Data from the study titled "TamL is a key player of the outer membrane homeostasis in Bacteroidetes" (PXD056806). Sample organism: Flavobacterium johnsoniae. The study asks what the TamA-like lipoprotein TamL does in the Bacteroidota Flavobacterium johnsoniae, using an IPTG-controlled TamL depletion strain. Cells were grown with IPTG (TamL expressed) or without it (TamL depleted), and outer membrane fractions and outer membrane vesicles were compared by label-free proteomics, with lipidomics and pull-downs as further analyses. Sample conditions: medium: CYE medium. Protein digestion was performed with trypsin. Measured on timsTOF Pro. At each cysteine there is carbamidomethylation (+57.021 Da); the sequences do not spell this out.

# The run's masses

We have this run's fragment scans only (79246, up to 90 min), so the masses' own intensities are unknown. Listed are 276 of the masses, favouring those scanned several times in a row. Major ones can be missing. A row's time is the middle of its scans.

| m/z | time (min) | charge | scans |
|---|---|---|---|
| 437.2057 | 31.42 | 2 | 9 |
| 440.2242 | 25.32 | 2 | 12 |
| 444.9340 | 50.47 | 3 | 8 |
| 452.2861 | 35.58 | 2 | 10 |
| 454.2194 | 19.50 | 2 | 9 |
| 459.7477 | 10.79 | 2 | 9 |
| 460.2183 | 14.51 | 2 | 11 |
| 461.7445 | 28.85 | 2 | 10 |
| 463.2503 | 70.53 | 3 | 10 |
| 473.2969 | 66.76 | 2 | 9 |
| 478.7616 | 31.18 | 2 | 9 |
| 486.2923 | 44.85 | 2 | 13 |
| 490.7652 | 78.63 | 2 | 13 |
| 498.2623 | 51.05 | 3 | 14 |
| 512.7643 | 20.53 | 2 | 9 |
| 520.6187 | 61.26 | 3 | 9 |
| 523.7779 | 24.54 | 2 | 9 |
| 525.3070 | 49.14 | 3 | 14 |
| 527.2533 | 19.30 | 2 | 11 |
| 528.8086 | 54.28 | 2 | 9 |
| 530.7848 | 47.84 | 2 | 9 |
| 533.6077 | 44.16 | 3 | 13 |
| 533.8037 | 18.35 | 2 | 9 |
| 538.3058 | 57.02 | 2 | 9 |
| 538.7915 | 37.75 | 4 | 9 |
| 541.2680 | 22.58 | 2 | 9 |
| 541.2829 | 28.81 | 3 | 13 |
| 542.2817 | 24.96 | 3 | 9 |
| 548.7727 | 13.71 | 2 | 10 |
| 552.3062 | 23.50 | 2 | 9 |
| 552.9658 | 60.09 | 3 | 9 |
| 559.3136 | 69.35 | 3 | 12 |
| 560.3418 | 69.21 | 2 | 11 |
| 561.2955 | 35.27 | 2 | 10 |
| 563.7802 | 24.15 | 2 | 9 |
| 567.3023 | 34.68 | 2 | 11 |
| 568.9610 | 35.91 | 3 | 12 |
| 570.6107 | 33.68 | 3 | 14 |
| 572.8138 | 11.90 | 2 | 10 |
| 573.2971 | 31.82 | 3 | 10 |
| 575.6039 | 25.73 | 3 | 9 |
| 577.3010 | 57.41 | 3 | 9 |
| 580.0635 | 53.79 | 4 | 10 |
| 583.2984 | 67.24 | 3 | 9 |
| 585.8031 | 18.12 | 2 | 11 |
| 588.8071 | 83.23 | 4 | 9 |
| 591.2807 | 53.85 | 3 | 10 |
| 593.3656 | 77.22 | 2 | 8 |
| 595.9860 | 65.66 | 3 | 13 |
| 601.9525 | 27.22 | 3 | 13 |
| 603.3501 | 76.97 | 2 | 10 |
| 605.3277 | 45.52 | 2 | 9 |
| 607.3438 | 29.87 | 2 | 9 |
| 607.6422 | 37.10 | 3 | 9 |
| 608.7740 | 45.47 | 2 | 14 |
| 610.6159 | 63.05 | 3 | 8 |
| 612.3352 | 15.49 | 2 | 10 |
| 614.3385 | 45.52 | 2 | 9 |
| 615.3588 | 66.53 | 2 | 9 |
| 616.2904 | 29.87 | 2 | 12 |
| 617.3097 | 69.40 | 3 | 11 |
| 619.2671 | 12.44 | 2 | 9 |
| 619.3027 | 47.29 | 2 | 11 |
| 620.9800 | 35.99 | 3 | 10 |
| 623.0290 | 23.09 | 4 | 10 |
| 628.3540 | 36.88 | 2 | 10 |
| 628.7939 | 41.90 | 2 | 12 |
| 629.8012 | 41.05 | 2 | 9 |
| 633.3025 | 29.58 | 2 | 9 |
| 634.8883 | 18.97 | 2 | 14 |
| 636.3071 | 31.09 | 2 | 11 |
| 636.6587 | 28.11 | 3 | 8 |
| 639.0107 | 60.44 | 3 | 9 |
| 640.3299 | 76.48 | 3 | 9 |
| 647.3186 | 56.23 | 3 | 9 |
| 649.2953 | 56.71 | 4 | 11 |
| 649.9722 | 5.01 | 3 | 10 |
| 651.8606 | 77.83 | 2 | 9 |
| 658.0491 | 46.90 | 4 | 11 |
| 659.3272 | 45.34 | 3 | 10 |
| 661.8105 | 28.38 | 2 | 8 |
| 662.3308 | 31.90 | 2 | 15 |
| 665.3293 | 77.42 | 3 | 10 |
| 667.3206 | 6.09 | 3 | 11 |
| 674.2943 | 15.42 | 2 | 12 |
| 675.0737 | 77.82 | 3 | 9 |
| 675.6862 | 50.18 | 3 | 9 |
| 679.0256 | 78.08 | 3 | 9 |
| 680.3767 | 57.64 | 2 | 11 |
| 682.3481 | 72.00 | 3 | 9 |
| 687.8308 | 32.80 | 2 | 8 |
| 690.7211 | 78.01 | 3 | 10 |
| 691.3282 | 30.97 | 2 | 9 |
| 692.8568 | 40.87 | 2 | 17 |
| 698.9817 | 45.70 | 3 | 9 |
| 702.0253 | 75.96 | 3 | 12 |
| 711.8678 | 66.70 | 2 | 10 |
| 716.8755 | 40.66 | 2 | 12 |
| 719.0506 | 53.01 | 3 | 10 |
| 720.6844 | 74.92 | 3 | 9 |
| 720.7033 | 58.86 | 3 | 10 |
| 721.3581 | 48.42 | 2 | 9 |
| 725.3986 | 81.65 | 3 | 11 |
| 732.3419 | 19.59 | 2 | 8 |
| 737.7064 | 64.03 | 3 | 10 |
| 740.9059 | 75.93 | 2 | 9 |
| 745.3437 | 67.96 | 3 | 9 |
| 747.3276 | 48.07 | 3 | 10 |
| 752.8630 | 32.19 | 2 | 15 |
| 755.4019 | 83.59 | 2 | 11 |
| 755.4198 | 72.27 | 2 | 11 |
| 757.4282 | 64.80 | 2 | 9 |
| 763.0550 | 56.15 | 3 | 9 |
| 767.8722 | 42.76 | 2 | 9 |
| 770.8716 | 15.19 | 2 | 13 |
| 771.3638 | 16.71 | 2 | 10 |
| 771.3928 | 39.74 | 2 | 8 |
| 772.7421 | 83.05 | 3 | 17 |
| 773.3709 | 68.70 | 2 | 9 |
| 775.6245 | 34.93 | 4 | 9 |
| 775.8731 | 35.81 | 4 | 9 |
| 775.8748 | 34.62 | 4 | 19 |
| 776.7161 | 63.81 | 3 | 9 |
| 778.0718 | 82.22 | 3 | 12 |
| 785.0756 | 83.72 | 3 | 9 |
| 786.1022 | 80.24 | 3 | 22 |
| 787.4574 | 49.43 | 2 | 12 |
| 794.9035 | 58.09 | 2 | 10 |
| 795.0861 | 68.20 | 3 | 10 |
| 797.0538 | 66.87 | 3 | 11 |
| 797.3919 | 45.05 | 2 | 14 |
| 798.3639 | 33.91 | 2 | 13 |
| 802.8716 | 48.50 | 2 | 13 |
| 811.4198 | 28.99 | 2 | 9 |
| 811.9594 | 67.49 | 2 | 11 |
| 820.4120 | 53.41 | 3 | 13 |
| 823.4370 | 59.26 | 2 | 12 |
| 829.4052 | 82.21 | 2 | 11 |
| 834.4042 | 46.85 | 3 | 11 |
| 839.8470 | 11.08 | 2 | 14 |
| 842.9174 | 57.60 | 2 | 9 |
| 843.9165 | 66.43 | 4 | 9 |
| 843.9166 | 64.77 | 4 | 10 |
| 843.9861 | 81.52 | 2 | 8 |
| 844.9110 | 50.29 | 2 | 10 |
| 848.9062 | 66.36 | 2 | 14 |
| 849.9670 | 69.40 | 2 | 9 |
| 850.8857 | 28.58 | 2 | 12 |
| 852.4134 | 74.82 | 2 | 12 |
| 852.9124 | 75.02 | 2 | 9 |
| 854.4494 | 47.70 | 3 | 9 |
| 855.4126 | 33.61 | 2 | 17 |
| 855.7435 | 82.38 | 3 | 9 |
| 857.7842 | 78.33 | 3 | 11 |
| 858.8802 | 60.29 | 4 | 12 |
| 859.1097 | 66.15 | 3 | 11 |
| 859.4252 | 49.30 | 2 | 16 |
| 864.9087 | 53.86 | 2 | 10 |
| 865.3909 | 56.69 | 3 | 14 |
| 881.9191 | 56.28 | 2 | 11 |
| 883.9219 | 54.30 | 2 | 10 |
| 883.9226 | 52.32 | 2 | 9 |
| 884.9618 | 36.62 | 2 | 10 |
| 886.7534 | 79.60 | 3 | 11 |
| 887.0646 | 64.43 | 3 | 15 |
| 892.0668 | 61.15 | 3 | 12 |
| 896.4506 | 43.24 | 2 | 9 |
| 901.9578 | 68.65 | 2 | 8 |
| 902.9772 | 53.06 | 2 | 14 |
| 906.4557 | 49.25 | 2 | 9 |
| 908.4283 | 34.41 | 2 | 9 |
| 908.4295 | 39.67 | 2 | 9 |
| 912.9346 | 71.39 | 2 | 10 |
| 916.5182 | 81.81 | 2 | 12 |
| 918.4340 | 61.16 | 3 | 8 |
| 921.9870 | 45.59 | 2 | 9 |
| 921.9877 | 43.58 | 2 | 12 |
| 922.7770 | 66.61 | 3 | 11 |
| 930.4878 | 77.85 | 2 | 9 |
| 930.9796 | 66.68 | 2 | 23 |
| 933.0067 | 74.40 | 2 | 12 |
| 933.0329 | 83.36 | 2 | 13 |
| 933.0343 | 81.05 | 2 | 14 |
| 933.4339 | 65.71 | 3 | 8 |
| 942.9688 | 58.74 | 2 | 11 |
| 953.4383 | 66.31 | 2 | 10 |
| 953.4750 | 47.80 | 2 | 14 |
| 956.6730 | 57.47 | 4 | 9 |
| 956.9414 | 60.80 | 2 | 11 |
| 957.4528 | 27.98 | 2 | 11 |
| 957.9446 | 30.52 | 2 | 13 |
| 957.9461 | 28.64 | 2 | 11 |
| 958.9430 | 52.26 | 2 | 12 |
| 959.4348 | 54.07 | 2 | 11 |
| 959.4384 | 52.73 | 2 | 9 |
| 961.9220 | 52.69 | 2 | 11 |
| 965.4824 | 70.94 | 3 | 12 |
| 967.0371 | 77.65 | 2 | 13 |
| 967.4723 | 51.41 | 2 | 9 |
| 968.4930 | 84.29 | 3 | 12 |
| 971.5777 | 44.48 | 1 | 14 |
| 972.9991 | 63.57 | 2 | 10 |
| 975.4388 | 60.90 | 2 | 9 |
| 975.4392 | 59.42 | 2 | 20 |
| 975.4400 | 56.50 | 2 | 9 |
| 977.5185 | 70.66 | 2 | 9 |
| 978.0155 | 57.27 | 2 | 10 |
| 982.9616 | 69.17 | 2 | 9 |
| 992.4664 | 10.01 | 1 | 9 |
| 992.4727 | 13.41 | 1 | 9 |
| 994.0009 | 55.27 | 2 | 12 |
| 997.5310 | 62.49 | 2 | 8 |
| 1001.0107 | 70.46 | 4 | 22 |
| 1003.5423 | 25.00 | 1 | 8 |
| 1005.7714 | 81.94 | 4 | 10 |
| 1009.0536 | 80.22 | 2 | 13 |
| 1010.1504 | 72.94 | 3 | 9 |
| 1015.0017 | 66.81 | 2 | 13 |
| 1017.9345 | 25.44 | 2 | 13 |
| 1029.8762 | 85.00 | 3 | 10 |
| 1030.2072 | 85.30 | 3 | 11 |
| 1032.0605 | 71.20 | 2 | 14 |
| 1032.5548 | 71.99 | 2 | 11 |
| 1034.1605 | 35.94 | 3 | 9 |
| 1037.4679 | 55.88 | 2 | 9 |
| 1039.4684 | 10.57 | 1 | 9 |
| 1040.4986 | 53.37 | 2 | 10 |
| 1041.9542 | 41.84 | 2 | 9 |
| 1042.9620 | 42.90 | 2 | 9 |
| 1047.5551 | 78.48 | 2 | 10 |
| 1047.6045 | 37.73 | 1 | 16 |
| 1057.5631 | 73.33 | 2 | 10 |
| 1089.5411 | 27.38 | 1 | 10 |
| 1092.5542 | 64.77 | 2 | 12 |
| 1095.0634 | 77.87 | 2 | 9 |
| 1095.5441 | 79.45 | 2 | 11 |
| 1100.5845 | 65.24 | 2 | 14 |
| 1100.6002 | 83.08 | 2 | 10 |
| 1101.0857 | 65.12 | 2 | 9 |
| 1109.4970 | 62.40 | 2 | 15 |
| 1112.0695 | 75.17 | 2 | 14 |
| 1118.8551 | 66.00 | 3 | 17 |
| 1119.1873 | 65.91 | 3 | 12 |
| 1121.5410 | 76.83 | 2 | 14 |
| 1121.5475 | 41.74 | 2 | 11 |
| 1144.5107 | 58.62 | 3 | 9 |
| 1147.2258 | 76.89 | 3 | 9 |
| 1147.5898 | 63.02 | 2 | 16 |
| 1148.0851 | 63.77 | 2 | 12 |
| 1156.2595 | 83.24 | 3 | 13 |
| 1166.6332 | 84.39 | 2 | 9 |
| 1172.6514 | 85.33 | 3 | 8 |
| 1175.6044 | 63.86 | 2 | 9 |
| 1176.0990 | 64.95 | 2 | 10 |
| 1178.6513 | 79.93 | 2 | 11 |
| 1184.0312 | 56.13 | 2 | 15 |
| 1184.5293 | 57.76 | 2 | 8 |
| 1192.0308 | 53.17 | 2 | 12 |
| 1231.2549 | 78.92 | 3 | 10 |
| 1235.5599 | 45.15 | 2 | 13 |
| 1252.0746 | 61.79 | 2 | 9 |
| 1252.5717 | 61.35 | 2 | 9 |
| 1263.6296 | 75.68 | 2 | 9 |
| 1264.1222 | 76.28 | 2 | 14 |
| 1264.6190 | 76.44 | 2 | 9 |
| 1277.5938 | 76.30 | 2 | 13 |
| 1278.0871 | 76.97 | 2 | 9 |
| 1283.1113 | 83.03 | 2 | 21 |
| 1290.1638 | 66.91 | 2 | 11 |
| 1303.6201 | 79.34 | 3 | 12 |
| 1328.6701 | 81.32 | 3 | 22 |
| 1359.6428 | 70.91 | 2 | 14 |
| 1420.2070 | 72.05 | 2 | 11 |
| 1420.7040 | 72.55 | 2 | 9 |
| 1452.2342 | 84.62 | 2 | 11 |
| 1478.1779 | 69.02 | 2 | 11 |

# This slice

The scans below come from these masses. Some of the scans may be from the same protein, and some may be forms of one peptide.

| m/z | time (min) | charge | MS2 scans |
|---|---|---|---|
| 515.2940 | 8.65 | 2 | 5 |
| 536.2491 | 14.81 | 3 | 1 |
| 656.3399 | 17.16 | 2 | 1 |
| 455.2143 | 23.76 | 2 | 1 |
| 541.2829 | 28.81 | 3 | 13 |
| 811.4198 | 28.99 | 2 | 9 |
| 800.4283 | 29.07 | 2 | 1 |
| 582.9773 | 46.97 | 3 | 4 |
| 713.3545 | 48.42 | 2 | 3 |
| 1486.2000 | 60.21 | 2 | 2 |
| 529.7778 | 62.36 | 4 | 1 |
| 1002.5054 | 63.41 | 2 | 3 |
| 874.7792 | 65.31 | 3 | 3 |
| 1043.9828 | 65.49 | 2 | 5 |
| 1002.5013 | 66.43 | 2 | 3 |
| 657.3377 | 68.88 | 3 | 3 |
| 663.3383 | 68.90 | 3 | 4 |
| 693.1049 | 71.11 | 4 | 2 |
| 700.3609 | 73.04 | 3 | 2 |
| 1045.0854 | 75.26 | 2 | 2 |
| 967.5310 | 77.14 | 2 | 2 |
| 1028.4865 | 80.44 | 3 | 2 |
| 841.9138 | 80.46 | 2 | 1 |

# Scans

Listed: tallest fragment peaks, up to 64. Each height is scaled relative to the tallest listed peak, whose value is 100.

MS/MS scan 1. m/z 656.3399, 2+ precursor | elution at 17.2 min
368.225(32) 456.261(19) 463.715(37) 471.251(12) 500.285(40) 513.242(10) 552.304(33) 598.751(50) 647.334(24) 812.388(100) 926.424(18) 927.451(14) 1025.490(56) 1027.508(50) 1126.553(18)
Interpreted peaks: y7 812.388; y8 +N 926.424; y8++ 463.715; y9 +V 1025.490; y10 +T 1126.553; b5 500.285; y4-NH3 513.242; b4-H2O 368.225; b9-H2O 927.451; prec-H2O++ 647.334
Peptide: GKTVNPANYGYK
Est. probability: 0.90

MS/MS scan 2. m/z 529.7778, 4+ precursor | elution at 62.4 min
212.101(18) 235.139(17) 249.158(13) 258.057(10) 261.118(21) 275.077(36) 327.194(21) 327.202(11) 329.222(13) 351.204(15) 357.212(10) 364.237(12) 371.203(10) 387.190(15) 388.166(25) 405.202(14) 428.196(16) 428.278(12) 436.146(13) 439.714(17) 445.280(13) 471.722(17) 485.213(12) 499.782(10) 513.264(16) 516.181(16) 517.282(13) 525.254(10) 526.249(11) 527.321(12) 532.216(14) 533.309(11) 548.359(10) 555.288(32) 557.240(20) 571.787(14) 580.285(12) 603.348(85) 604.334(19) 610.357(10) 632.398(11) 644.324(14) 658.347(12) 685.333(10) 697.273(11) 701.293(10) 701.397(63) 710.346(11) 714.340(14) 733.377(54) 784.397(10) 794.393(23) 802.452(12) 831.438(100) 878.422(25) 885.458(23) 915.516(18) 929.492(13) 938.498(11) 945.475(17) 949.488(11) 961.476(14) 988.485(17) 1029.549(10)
Interpreted peaks: y5 603.348; y7 +PM 831.438; y14+++ 533.309; b2 +CN 275.077; b3 +L 388.166; b8 988.485; b2-NH3 258.057; b14-NH3++ 784.397; int LDK 357.212; int PMAQ 428.196; int PMAQE 557.240; int PMAQEK 685.333
Peptide: CNLMLDKIPTVPMAQEKK
Est. probability: 0.90

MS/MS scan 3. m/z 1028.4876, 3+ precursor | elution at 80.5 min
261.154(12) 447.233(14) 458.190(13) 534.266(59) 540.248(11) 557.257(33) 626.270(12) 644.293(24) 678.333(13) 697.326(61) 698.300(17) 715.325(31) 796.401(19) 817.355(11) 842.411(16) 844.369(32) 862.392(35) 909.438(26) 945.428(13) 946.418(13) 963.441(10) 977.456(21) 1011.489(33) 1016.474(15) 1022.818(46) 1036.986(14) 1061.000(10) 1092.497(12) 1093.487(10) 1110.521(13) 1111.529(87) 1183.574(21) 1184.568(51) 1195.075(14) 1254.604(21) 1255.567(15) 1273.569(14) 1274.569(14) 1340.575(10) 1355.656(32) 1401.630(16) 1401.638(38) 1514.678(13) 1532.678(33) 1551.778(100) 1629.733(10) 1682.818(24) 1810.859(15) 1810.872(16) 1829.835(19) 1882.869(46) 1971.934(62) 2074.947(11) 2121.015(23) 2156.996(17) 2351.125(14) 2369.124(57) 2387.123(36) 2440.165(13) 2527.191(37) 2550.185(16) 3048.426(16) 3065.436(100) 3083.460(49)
Interpreted peaks: y2 +NK 261.154; y3 +W 447.233; y4 +S 534.266; y5 +Y 697.326; y6 +V 796.401; y8 +TN 1011.489; y10 +AT 1183.574; y11 +A 1254.604; y12 +T 1355.656; y12++ 678.333; y14 +PV 1551.778; y15 +M 1682.818; y16 +Q 1810.872; y18 +FY 2121.015; y18++ 1061.000; y19++ +T 1111.529; y20 +F 2369.124; y21 +A 2440.165; y22 +S 2527.191; b5 557.257; b6 +S 644.293; b7 +A 715.325; b8 +F 862.392; b9 +T 963.441; b10 +F 1110.521; b11 +Y 1273.569; b12 +Q 1401.630; b13 +M 1532.678; b14 +P 1629.733; b16 +VT 1829.835; b18 +AA 1971.934; b22 2387.123; b23 +Y 2550.185; y20-H2O 2351.125; b6-H2O 626.270; b7-NH3 698.300; b9-H2O 945.428; b9-NH3 946.418; b10-H2O 1092.497; b10-NH3 1093.487; b11-H2O 1255.567; b13-H2O 1514.678; b17-H2O 1882.869; b20-NH3 2156.996; prec-NH3+++ 1022.818; prec 3083.460; int DDNL 458.190; int TFYQ 540.248; b11 isotope 1274.569
Peptide: VDDNLSAFTFYQMPVTAATTNVYSWNK
Est. probability: 0.99

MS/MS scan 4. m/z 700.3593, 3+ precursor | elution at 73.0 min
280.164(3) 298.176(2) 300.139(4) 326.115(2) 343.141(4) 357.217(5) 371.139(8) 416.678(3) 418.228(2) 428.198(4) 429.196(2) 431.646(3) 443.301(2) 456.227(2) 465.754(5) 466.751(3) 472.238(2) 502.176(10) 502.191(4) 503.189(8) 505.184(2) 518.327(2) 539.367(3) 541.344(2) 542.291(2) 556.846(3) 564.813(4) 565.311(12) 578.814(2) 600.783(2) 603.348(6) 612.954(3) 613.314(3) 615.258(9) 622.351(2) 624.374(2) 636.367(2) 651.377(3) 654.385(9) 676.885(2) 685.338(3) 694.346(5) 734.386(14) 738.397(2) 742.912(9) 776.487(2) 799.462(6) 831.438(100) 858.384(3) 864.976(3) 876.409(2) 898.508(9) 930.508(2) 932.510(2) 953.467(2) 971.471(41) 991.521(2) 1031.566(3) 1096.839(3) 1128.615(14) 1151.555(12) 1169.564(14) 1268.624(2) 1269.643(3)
Compared with scan 2, this peptide measures about 17.03 Da lighter. Recurring here: that scan's y5 and y7. Shifted by that mass: that scan's b3 to 371.139, b8 to 971.471.
Interpreted peaks: y5 603.348; y6 +M 734.386; y7 +P 831.438; y8 +V 930.508; y8++ 465.754; y9 +T 1031.566; y10 +P 1128.615; y10++ 564.813; y13++ +DKI 742.912; y14++ +L 799.462; y15++ +M 864.976; b3 +CN[Ammonia-loss]L 371.139; b4 +M 502.176; b5 +L 615.258; b7 +DK 858.384; b8 +I 971.471; b10 +PT 1169.564; b11 +V 1268.624; y12-NH3++ 676.885; b8-H2O 953.467; b10-H2O 1151.555; a3 343.141; prec-H2O+++ 694.346; int PTV-H2O 280.164; int PTV 298.176; int PMA 300.139; int PMAQ 428.198; int PMAQEK 685.338
Peptide: CN[Ammonia-loss]LMLDKIPTVPMAQEKK
Est. probability: 0.75

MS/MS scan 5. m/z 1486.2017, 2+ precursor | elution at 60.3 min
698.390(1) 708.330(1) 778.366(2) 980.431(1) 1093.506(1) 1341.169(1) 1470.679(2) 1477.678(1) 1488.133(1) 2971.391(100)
Interpreted peaks: y8 778.366; b7 708.330; b10 +TNG 980.431; b11 +L 1093.506; prec-NH3++ 1477.678; prec 2971.391
Peptide: AADSYVTTNGLPIQQTGNSQFTGDDTAAK
Est. probability: 0.60

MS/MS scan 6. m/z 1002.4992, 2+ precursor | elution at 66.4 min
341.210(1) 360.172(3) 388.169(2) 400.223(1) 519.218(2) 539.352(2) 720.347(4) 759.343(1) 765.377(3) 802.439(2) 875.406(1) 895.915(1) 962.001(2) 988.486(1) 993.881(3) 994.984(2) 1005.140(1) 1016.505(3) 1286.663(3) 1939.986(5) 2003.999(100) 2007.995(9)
Interpreted peaks: y9 1016.505; b3 +CNL 388.169; b7 875.406; b8 +I 988.486; b13++ 765.377; a3 360.172; prec 2003.999
Peptide: CNLMLDKIPTVPM[Oxidation]AQEK
Est. probability: 0.90

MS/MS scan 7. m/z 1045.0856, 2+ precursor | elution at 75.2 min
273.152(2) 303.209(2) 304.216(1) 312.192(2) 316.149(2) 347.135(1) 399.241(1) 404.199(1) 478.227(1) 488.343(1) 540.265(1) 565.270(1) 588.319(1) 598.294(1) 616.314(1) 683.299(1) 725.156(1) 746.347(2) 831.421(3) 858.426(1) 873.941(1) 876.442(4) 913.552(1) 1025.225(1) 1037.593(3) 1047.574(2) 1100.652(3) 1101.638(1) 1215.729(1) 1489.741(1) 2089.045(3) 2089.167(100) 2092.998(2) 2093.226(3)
Interpreted peaks: y2 +KR 303.209; y10 1100.652; b8 876.442; b14 1489.741; b6-H2O 616.314; b7-NH3 746.347; b8-H2O 858.426; prec 2089.167
Peptide: GLYNSVELLGNTEVILAKR
Est. probability: 0.60

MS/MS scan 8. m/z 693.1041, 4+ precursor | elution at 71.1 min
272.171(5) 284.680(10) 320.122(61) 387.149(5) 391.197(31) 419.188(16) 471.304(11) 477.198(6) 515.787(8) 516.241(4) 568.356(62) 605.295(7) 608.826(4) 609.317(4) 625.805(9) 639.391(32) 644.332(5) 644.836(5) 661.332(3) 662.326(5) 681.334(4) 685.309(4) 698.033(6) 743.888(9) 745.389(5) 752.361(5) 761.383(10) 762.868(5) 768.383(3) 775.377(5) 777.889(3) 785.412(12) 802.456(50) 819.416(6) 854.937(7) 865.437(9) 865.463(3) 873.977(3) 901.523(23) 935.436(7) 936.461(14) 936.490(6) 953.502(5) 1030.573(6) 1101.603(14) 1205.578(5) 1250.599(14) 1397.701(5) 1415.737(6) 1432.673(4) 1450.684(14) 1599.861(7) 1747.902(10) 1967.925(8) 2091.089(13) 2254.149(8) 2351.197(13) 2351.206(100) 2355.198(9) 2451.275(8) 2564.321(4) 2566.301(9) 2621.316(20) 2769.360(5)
Interpreted peaks: y2 +PR 272.171; y4 +AK 471.304; y5 +P 568.356; y5++ 284.680; y6 +A 639.391; y7 +Y 802.456; y8 +V 901.523; y9 +E 1030.573; y9++ 515.787; y10 +A 1101.603; y11++ +D 608.826; y12++ +A 644.332; y13 +Q 1415.737; y14++ +A 743.888; y15 +L 1599.861; y16++ +F 873.977; y19 +TDK 2091.089; y20 +Y 2254.149; y21 +P 2351.206; b3 +FGD 320.122; b4 +V 419.188; b5 +P 516.241; b18 1967.925; y13-H2O 1397.701; y16-NH3++ 865.437; b14-H2O++ 768.383; a4 391.197; int ADAE 387.149; int PYTD 477.198; int PYTDK 605.295; int PYTDKF 752.361; y12++ isotope 644.836
Peptide: FGDVPYTDKFLAQADAEVYAPAKPR
Est. probability: 0.99

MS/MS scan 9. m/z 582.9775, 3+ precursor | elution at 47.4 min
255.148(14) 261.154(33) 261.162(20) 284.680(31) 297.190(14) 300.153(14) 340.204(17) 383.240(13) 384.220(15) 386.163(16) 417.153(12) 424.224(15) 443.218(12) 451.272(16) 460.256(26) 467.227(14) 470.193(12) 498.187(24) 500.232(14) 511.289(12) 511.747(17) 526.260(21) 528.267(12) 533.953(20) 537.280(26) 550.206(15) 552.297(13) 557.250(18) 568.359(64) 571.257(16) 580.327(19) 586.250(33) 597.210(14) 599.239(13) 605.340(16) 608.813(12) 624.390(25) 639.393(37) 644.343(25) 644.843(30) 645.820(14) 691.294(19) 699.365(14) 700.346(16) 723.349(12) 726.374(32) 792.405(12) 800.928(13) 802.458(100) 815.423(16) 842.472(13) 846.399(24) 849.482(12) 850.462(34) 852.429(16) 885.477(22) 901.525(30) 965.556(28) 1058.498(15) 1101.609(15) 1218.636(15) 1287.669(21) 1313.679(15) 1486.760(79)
Compared with scan 8, the neutral mass is about 1022.48 Da lighter. Recurring here: that scan's y5, y5++, y6, y7, y8, y10, y11++ and y12++.
Interpreted peaks: y5 568.359; y5++ 284.680; y6 +A 639.393; y7 +Y 802.458; y8 +V 901.525; y8++ 451.272; y10 +AE 1101.609; y11++ +D 608.813; y12 +A 1287.669; y12++ 644.343; y14 +AQ 1486.760; y15+++ +L 533.953; b2 +FL 261.162; b4 +AQ 460.256; b8 846.399; y2-NH3 255.148; y3-NH3 383.240; y13-H2O++ 699.365; int PAK 297.190; int AEV 300.153; y12++ isotope 644.843
Peptide: FLAQADAEVYAPAKPR
Est. probability: 0.99

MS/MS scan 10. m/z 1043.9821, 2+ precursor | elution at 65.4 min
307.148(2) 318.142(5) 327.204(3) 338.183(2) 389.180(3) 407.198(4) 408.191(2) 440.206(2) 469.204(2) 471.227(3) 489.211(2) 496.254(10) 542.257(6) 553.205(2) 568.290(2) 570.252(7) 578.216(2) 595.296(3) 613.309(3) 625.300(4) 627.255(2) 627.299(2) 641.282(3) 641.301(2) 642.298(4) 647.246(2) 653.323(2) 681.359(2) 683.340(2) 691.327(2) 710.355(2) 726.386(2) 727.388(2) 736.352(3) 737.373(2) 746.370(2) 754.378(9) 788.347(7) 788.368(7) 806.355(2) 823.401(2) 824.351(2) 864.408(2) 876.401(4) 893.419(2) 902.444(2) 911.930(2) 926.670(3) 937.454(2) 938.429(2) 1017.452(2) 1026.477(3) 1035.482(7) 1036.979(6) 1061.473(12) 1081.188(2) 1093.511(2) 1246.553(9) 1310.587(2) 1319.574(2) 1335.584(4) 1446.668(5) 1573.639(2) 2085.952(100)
Interpreted peaks: y2 +YR 338.183; y4 +GT 496.254; y5 +E 625.300; y6 +Y 788.347; y8 +CL 1061.473; y10 +NA 1246.553; y12 +LS 1446.668; y15++ +YAA 876.401; y16++ +A 911.930; b5 570.252; b6 +A 641.301; b7 +L 754.378; b10 +SNA 1026.477; b3-H2O 318.142; b7-H2O 736.352; b8-H2O 823.401; b9-H2O 937.454; b9-NH3 938.429; a5 542.257; a7 726.386; prec-NH3++ 1035.482
Peptide: YTAYAALSNACLYEGTYR
Est. probability: 0.99

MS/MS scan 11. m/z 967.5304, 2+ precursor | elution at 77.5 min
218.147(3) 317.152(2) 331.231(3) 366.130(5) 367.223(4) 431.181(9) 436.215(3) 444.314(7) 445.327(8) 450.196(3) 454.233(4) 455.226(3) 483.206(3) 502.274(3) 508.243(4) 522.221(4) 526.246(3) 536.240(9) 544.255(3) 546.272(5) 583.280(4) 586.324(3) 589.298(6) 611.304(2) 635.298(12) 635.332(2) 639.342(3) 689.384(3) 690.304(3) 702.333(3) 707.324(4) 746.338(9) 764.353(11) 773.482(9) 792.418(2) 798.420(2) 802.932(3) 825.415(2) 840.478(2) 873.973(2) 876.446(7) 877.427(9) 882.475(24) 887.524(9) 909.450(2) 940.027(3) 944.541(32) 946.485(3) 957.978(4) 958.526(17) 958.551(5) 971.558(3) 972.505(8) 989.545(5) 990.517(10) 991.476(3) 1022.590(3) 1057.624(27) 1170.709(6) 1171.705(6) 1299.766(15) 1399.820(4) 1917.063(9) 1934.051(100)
Interpreted peaks: y2 +AK 218.147; y3 +L 331.231; y4 +I 444.314; y7 +TEV 773.482; y8 +N 887.524; y9 +G 944.541; y10 +L 1057.624; y11 +L 1170.709; y12 +E 1299.766; y16++ 882.475; b5 536.240; b6 +V 635.298; b7 +E 764.353; b8 +L 877.427; b9 +L 990.517; y15-NH3++ 792.418; y16-NH3++ 873.973; b7-H2O 746.338; b9-H2O 972.505; a5 508.243; prec-H2O++ 958.526; prec 1934.051; int YN[Deamidated]S 366.130; y11 isotope 1171.705
Peptide: GLYN[Deamidated]SVELLGNTEVILAK
Est. probability: 0.95

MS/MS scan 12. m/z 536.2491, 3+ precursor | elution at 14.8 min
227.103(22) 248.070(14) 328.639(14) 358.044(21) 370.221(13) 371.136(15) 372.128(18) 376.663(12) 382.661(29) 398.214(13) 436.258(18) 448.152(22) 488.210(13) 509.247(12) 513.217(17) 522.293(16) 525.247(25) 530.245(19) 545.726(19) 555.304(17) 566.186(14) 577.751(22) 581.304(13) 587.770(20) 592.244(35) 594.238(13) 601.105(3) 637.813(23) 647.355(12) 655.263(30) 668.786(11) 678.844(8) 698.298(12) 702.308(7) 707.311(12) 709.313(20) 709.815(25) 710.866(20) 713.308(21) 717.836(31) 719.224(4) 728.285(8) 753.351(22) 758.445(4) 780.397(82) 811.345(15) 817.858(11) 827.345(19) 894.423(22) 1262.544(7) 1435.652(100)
Interpreted peaks: y6 780.397; y10++ 637.813; y11++ +C 717.836; y12++ +A 753.351; b4 448.152; b6 +KH 713.308; b7 +N 827.345; y11-NH3++ 709.313; b10-NH3++ 592.244; prec-H2O+++ 530.245; y11-NH3++ isotope 709.815
Peptide: TACDKHNPEFYPK
Est. probability: 0.99

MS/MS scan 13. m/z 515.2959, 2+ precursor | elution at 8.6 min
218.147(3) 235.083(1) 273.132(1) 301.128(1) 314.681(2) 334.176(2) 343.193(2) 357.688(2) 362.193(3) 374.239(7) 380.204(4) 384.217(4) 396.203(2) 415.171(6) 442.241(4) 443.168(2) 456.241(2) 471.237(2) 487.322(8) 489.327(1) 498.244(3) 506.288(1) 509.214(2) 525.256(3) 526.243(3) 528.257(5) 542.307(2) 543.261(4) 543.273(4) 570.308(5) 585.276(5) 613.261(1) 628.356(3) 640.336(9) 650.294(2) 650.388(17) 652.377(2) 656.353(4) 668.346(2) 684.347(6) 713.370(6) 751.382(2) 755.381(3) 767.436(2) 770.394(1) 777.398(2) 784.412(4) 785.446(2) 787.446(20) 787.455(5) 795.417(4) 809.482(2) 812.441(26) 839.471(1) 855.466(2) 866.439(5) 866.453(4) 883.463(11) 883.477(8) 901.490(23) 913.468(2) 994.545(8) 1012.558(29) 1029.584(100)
Interpreted peaks: y2 +AK 218.147; y4 +GV 374.239; y5 +I 487.322; y6 +Y 650.388; y7 +H 787.446; y8 +N 901.490; b3 +KNH 380.204; b4 +Y 543.273; b5 +I 656.353; b6 +G 713.370; b7 +V 812.441; b8 +A 883.477; b8++ 442.241; b3-H2O 362.193; b4-H2O 525.256; b4-NH3 526.243; b7-NH3 795.417; b8-NH3 866.453; a5 628.356; prec-H2O++ 506.288; prec 1029.584; int YIG 334.176; int NHY 415.171; int HYIG 471.237; int NHYI 528.257
Peptide: KNHYIGVAK
Est. probability: 0.99

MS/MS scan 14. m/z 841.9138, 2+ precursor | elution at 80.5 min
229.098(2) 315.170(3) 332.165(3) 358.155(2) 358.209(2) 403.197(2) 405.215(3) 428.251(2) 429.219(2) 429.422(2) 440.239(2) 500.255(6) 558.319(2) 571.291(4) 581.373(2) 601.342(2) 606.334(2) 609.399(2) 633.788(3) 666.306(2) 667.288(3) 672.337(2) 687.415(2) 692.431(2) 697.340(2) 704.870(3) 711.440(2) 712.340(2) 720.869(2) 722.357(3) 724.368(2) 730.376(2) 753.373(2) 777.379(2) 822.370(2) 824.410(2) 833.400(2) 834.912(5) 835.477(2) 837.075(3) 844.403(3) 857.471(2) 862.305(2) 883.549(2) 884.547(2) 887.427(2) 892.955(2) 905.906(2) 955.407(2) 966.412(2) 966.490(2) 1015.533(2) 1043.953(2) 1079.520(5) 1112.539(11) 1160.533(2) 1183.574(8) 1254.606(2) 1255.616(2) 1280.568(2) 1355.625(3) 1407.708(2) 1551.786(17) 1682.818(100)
Relative to scan 3, the neutral mass is about 1400.63 Da lighter. The peaks in common include scan 3's y5, y10, y11 and y14. Moved by the same mass: scan 3's b14 to 229.098 (b2 here), b16 to 429.219 (b4 here).
Interpreted peaks: y5 697.340; y9 1112.539; y10 +A 1183.574; y11 +A 1254.606; y14 +PVT 1551.786; b2 +MP 229.098; b4 +VT 429.219; b5 +A 500.255; b6 +A 571.291; b7 +T 672.337; b9 +TN 887.427; prec-NH3++ 833.400; prec 1682.818; y11 isotope 1255.616
Peptide: MPVTAATTNVYSWNK
Est. probability: 0.99

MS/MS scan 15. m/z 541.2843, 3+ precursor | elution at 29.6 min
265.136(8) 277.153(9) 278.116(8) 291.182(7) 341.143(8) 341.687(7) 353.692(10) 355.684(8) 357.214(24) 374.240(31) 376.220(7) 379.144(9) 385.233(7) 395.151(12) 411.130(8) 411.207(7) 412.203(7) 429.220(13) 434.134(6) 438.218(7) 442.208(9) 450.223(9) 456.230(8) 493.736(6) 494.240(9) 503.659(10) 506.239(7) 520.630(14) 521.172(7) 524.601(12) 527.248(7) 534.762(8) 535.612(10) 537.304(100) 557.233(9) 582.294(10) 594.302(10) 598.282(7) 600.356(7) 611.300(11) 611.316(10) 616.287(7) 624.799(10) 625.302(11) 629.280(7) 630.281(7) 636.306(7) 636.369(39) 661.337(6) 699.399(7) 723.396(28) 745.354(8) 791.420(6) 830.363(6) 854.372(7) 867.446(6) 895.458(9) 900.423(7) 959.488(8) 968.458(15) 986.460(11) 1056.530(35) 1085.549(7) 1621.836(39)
Interpreted peaks: y3 +LNK 374.240; y4 +Y 537.304; y5 +V 636.369; y6 +S 723.396; y8 +DG 895.458; b3 +KYH 429.220; b8++ 450.223; b9 +S 986.460; b9++ 493.736; b10 +V 1085.549; b11++ +Y 624.799; y3-NH3 357.214; y6-NH3++ 353.692; b3-H2O 411.207; b3-NH3 412.203; b5-NH3 582.294; b6-NH3++ 355.684; b9-H2O 968.458; b10-NH3++ 534.762; b11-NH3++ 616.287; prec-NH3+++ 535.612; prec 1621.836; int YL 277.153; int VYL 376.220; b11++ isotope 625.302
Peptide: KYHLGQDGSVYLNK
Est. probability: 0.90

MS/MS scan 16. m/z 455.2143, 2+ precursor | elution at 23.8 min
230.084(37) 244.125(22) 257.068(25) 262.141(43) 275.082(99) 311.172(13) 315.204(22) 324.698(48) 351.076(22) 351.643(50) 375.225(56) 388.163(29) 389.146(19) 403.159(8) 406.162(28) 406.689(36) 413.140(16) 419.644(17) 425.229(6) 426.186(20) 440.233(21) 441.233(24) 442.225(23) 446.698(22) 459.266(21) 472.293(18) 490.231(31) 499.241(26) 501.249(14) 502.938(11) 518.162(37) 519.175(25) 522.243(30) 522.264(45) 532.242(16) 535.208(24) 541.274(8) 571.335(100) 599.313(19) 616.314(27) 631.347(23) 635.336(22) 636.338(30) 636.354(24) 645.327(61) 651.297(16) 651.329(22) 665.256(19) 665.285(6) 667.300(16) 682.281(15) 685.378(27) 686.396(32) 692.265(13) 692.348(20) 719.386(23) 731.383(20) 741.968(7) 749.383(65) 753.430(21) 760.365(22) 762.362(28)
Interpreted peaks: y2 +DK 262.141; y3 +L 375.225; y4 +M[Oxidation] 522.264; y5 +L 635.336; y6 +N 749.383; b2 +CN 275.082; b3 +L 388.163; b4 +M[Oxidation] 535.208; y2-H2O 244.125; y6-H2O 731.383; b2-H2O 257.068; prec-NH3++ 446.698
Peptide: CNLM[Oxidation]LDK
Est. probability: 0.99

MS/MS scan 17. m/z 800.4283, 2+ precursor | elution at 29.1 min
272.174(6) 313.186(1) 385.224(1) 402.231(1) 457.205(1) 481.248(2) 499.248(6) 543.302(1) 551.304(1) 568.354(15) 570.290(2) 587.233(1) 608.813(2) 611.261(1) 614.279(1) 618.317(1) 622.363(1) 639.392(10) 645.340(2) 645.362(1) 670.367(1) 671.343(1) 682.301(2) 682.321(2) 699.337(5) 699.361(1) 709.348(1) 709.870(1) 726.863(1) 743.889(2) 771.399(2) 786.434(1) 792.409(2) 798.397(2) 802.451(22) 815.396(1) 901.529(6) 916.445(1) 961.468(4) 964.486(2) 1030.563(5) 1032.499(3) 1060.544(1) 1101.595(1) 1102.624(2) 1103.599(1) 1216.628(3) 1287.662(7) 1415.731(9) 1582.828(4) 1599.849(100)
Against scan 9, the neutral mass is about 147.07 Da lighter. The peaks in common include that scan's y5, y6, y7, y8, y10, y11++ and y12. Shifted by that mass: that scan's b4 to 313.186 (b3 here), b8 to 699.337 (b7 here).
Interpreted peaks: y2 +PR 272.174; y5 +PAK 568.354; y6 +A 639.392; y7 +Y 802.451; y8 +V 901.529; y9 +E 1030.563; y10 +A 1101.595; y10++ 551.304; y11 +D 1216.628; y11++ 608.813; y12 +A 1287.662; y13 +Q 1415.731; y14++ +A 743.889; b3 +LAQ 313.186; b5 +AD 499.248; b6 +A 570.290; b7 +E 699.337; b8 +V 798.397; b9 +Y 961.468; b10 +A 1032.499; y6-NH3 622.363; y13-H2O++ 699.361; b5-H2O 481.248; b7-NH3 682.301; prec 1599.849
Peptide: LAQADAEVYAPAKPR
Est. probability: 0.99

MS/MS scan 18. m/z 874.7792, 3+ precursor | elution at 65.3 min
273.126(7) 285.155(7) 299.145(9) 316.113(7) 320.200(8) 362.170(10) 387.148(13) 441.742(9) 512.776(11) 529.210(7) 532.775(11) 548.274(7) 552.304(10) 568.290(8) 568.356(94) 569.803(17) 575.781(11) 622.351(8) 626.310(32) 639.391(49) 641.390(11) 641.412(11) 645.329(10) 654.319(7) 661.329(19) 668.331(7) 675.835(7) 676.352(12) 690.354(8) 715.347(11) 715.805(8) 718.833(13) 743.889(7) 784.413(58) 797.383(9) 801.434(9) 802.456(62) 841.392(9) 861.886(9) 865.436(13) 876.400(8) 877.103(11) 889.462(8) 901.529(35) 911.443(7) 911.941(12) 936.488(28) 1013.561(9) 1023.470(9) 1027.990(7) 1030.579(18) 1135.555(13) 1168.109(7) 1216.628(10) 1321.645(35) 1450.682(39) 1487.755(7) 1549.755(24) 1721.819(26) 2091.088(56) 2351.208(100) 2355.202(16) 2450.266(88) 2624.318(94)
Against scan 8, this peptide measures about 147.07 Da lighter. Recurring here: scan 8's y5, y6, y7, y8, y9, y14++, y19 and y21.
Interpreted peaks: y5 568.356; y6 +A 639.391; y6++ 320.200; y7 +Y 802.456; y8 +V 901.529; y9 +E 1030.579; y11 +DA 1216.628; y14++ +AQA 743.889; y19 2091.088; y21 +PY 2351.208; y22 +V 2450.266; b8 876.400; b9 +F 1023.470; b12++ +LAQ 668.331; b16 1721.819; b19++ +VYA 1027.990; y16-NH3++ 865.436; int DAE 316.113; int PYT 362.170; int ADAE 387.148
Peptide: GDVPYTDKFLAQADAEVYAPAKPR
Est. probability: 0.99

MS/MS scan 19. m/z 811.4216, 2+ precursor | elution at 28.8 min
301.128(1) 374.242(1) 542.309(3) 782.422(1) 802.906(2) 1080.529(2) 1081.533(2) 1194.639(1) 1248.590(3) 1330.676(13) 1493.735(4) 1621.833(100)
Interpreted peaks: y3 +LNK 374.242; y10 1080.529; y12 +HL 1330.676; y13 +Y 1493.735; b4 542.309; b11 1248.590; prec-NH3++ 802.906; prec 1621.833
Peptide: KYHLGQDGSVYLNK
Est. probability: 0.90

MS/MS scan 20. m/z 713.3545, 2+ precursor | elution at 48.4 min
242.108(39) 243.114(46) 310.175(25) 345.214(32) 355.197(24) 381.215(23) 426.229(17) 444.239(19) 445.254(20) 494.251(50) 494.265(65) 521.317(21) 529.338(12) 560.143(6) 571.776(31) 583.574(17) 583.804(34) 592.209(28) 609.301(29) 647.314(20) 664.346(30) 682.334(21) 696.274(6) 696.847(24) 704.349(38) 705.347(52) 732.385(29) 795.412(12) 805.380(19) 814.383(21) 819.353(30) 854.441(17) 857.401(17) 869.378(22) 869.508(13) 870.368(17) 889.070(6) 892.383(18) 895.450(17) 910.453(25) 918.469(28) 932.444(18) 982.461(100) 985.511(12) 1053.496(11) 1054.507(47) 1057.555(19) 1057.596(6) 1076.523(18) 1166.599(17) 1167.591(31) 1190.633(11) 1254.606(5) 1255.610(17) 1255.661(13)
Interpreted peaks: y2 +YK 310.175; y4 +PS 494.265; y7 +M[Oxidation]NN 869.378; y8 +I 982.461; y9 +A 1053.496; b5 444.239; b9 932.444; y7-CH4SO 805.380; y8-CH4SO 918.469; b4-H2O 355.197; b5-H2O 426.229; prec-H2O++ 704.349
Peptide: TASLAIM[Oxidation]NNPSYK
Est. probability: 0.99

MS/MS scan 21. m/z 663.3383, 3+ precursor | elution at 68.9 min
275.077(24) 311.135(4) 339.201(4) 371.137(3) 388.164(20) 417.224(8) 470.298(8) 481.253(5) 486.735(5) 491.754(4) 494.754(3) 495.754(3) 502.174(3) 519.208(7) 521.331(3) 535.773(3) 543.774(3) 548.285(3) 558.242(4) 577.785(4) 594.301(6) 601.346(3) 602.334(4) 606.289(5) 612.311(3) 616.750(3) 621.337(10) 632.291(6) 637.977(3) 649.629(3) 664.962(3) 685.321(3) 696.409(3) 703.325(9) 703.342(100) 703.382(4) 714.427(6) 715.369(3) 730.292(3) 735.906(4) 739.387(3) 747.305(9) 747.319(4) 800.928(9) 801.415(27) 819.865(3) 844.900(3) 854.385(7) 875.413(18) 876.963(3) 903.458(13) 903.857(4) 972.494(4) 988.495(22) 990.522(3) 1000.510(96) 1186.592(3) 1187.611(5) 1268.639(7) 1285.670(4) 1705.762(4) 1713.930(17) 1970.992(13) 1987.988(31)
Compared with scan 6, this peptide measures about 15.99 Da lighter. Recurring here: that scan's b3, b7 and b8. Shifted by that mass: scan 6's y9 to 1000.510.
Interpreted peaks: y5 606.289; y6 +P 703.342; y8 +TV 903.458; y9 +P 1000.510; y14++ 800.928; y15 +L 1713.930; b2 +CN 275.077; b3 +L 388.164; b4 +M 519.208; b5 +L 632.291; b6 +D 747.319; b7 +K 875.413; b8 +I 988.495; b8++ 494.754; b10 +PT 1186.592; b11 +V 1285.670; y6-H2O 685.321; y9-H2O++ 491.754; b3-NH3 371.137; b4-NH3 502.174; b6-NH3 730.292; b11-NH3 1268.639; int LDKI 470.298
Peptide: CNLMLDKIPTVPMAQEK
Est. probability: 0.99

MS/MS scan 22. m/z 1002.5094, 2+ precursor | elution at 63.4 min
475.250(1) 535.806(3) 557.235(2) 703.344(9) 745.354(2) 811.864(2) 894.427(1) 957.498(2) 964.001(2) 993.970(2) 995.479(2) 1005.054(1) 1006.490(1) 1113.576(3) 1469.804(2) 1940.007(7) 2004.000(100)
Interpreted peaks: y4 475.250; y6 +PM 703.344; y10 1113.576; y13 +LDK 1469.804; prec-NH3++ 993.970; prec 2004.000
Peptide: CNLM[Oxidation]LDKIPTVPMAQEK
Est. probability: 0.90

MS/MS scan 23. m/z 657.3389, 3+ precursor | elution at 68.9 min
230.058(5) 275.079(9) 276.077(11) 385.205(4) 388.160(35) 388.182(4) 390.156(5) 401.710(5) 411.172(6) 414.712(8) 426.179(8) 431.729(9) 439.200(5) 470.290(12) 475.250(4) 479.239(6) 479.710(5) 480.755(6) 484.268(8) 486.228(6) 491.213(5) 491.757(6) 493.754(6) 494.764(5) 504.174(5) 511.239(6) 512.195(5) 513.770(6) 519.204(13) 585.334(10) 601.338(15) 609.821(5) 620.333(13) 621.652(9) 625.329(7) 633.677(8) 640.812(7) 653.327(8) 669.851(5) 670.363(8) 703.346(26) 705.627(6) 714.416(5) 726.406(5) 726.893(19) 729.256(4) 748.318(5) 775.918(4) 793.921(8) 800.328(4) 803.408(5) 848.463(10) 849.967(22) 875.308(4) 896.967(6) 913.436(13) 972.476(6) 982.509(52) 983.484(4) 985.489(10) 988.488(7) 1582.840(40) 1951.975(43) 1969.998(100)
Relative to scan 21, the neutral mass is about 18.00 Da lighter. Recurring here: scan 21's b2, b3, b4, b8 and y6. Shifted by that mass: scan 21's y9 to 982.509.
Interpreted peaks: y4 475.250; y6 +PM 703.346; y7++ +V 401.710; y9 +PT[Dehydrated] 982.509; y9++ 491.757; y12++ +DKI 669.851; y13++ +L 726.406; y14 +M 1582.840; y15++ +L 848.463; b2 +CN 275.079; b3 +L 388.160; b4 +M 519.204; b8 988.488; y16-NH3++ 896.967; b11-H2O++ 625.329; a4 491.213; prec 1969.998
Peptide: CNLMLDKIPT[Dehydrated]VPMAQEK
Est. probability: 0.85

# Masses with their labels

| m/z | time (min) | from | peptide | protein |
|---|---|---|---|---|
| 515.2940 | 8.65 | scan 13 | KNHYIGVAK | RagB/SusD domain protein (A5FAF6) |
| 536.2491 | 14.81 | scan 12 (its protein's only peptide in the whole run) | TACDKHNPEFYPK | coproporphyrinogen oxidase (A0A1M5RF44) (rests on one peptide) |
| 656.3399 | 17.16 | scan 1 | GKTVNPANYGYK | RagB/SusD domain protein (A5FAF6) |
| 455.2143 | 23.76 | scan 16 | CNLM[Oxidation]LDK | RagB/SusD domain protein (A5FAF6) |
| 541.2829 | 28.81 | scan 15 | KYHLGQDGSVYLNK | RagB/SusD domain protein (A5FAF6) |
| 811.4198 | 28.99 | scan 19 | KYHLGQDGSVYLNK | RagB/SusD domain protein (A5FAF6) |
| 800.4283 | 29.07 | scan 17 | LAQADAEVYAPAKPR | RagB/SusD domain protein (A5FAF6) |
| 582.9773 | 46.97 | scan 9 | FLAQADAEVYAPAKPR | RagB/SusD domain protein (A5FAF6) |
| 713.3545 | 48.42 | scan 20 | TASLAIM[Oxidation]NNPSYK | RagB/SusD domain protein (A5FAF6) |
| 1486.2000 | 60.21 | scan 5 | AADSYVTTNGLPIQQTGNSQFTGDDTAAK (uncertain) | RagB/SusD domain protein (A5FAF6), if the peptide is right |
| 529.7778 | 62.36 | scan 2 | CNLMLDKIPTVPMAQEKK | RagB/SusD domain protein (A5FAF6) |
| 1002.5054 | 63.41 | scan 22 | CNLM[Oxidation]LDKIPTVPMAQEK | RagB/SusD domain protein (A5FAF6) |
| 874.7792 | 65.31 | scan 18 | GDVPYTDKFLAQADAEVYAPAKPR | RagB/SusD domain protein (A5FAF6) |
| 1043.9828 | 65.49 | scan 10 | YTAYAALSNACLYEGTYR | RagB/SusD domain protein (A5FAF6) |
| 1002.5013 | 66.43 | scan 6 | CNLMLDKIPTVPM[Oxidation]AQEK | RagB/SusD domain protein (A5FAF6) |
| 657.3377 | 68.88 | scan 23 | CNLMLDKIPT[Dehydrated]VPMAQEK | RagB/SusD domain protein (A5FAF6) |
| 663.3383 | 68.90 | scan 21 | CNLMLDKIPTVPMAQEK | RagB/SusD domain protein (A5FAF6) |
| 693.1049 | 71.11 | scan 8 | FGDVPYTDKFLAQADAEVYAPAKPR | RagB/SusD domain protein (A5FAF6) |
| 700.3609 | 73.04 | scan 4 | CN[Ammonia-loss]LMLDKIPTVPMAQEKK (uncertain) | RagB/SusD domain protein (A5FAF6), if the peptide is right |
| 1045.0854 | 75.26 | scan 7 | GLYNSVELLGNTEVILAKR (uncertain) | RagB/SusD domain protein (A5FAF6), if the peptide is right |
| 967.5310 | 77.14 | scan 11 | GLYN[Deamidated]SVELLGNTEVILAK | RagB/SusD domain protein (A5FAF6) |
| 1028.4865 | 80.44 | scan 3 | VDDNLSAFTFYQMPVTAATTNVYSWNK | RagB/SusD domain protein (A5FAF6) |
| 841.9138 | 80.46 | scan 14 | MPVTAATTNVYSWNK | RagB/SusD domain protein (A5FAF6) |

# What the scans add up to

- Scans 1, 2, 3, 6, 8, 9, 10, 11, 13, 14, 15, 16, 17, 18, 19, 20, 21, 22 and 23: 15 peptides of RagB/SusD domain protein (Fjoh_4815, A5FAF6). These scans cover residues 84-110, 118-143, 157-181, 212-243, 246-258, 265-282 and 348-359 of its 577 residues. Scans 4, 5 and 7 may belong here too.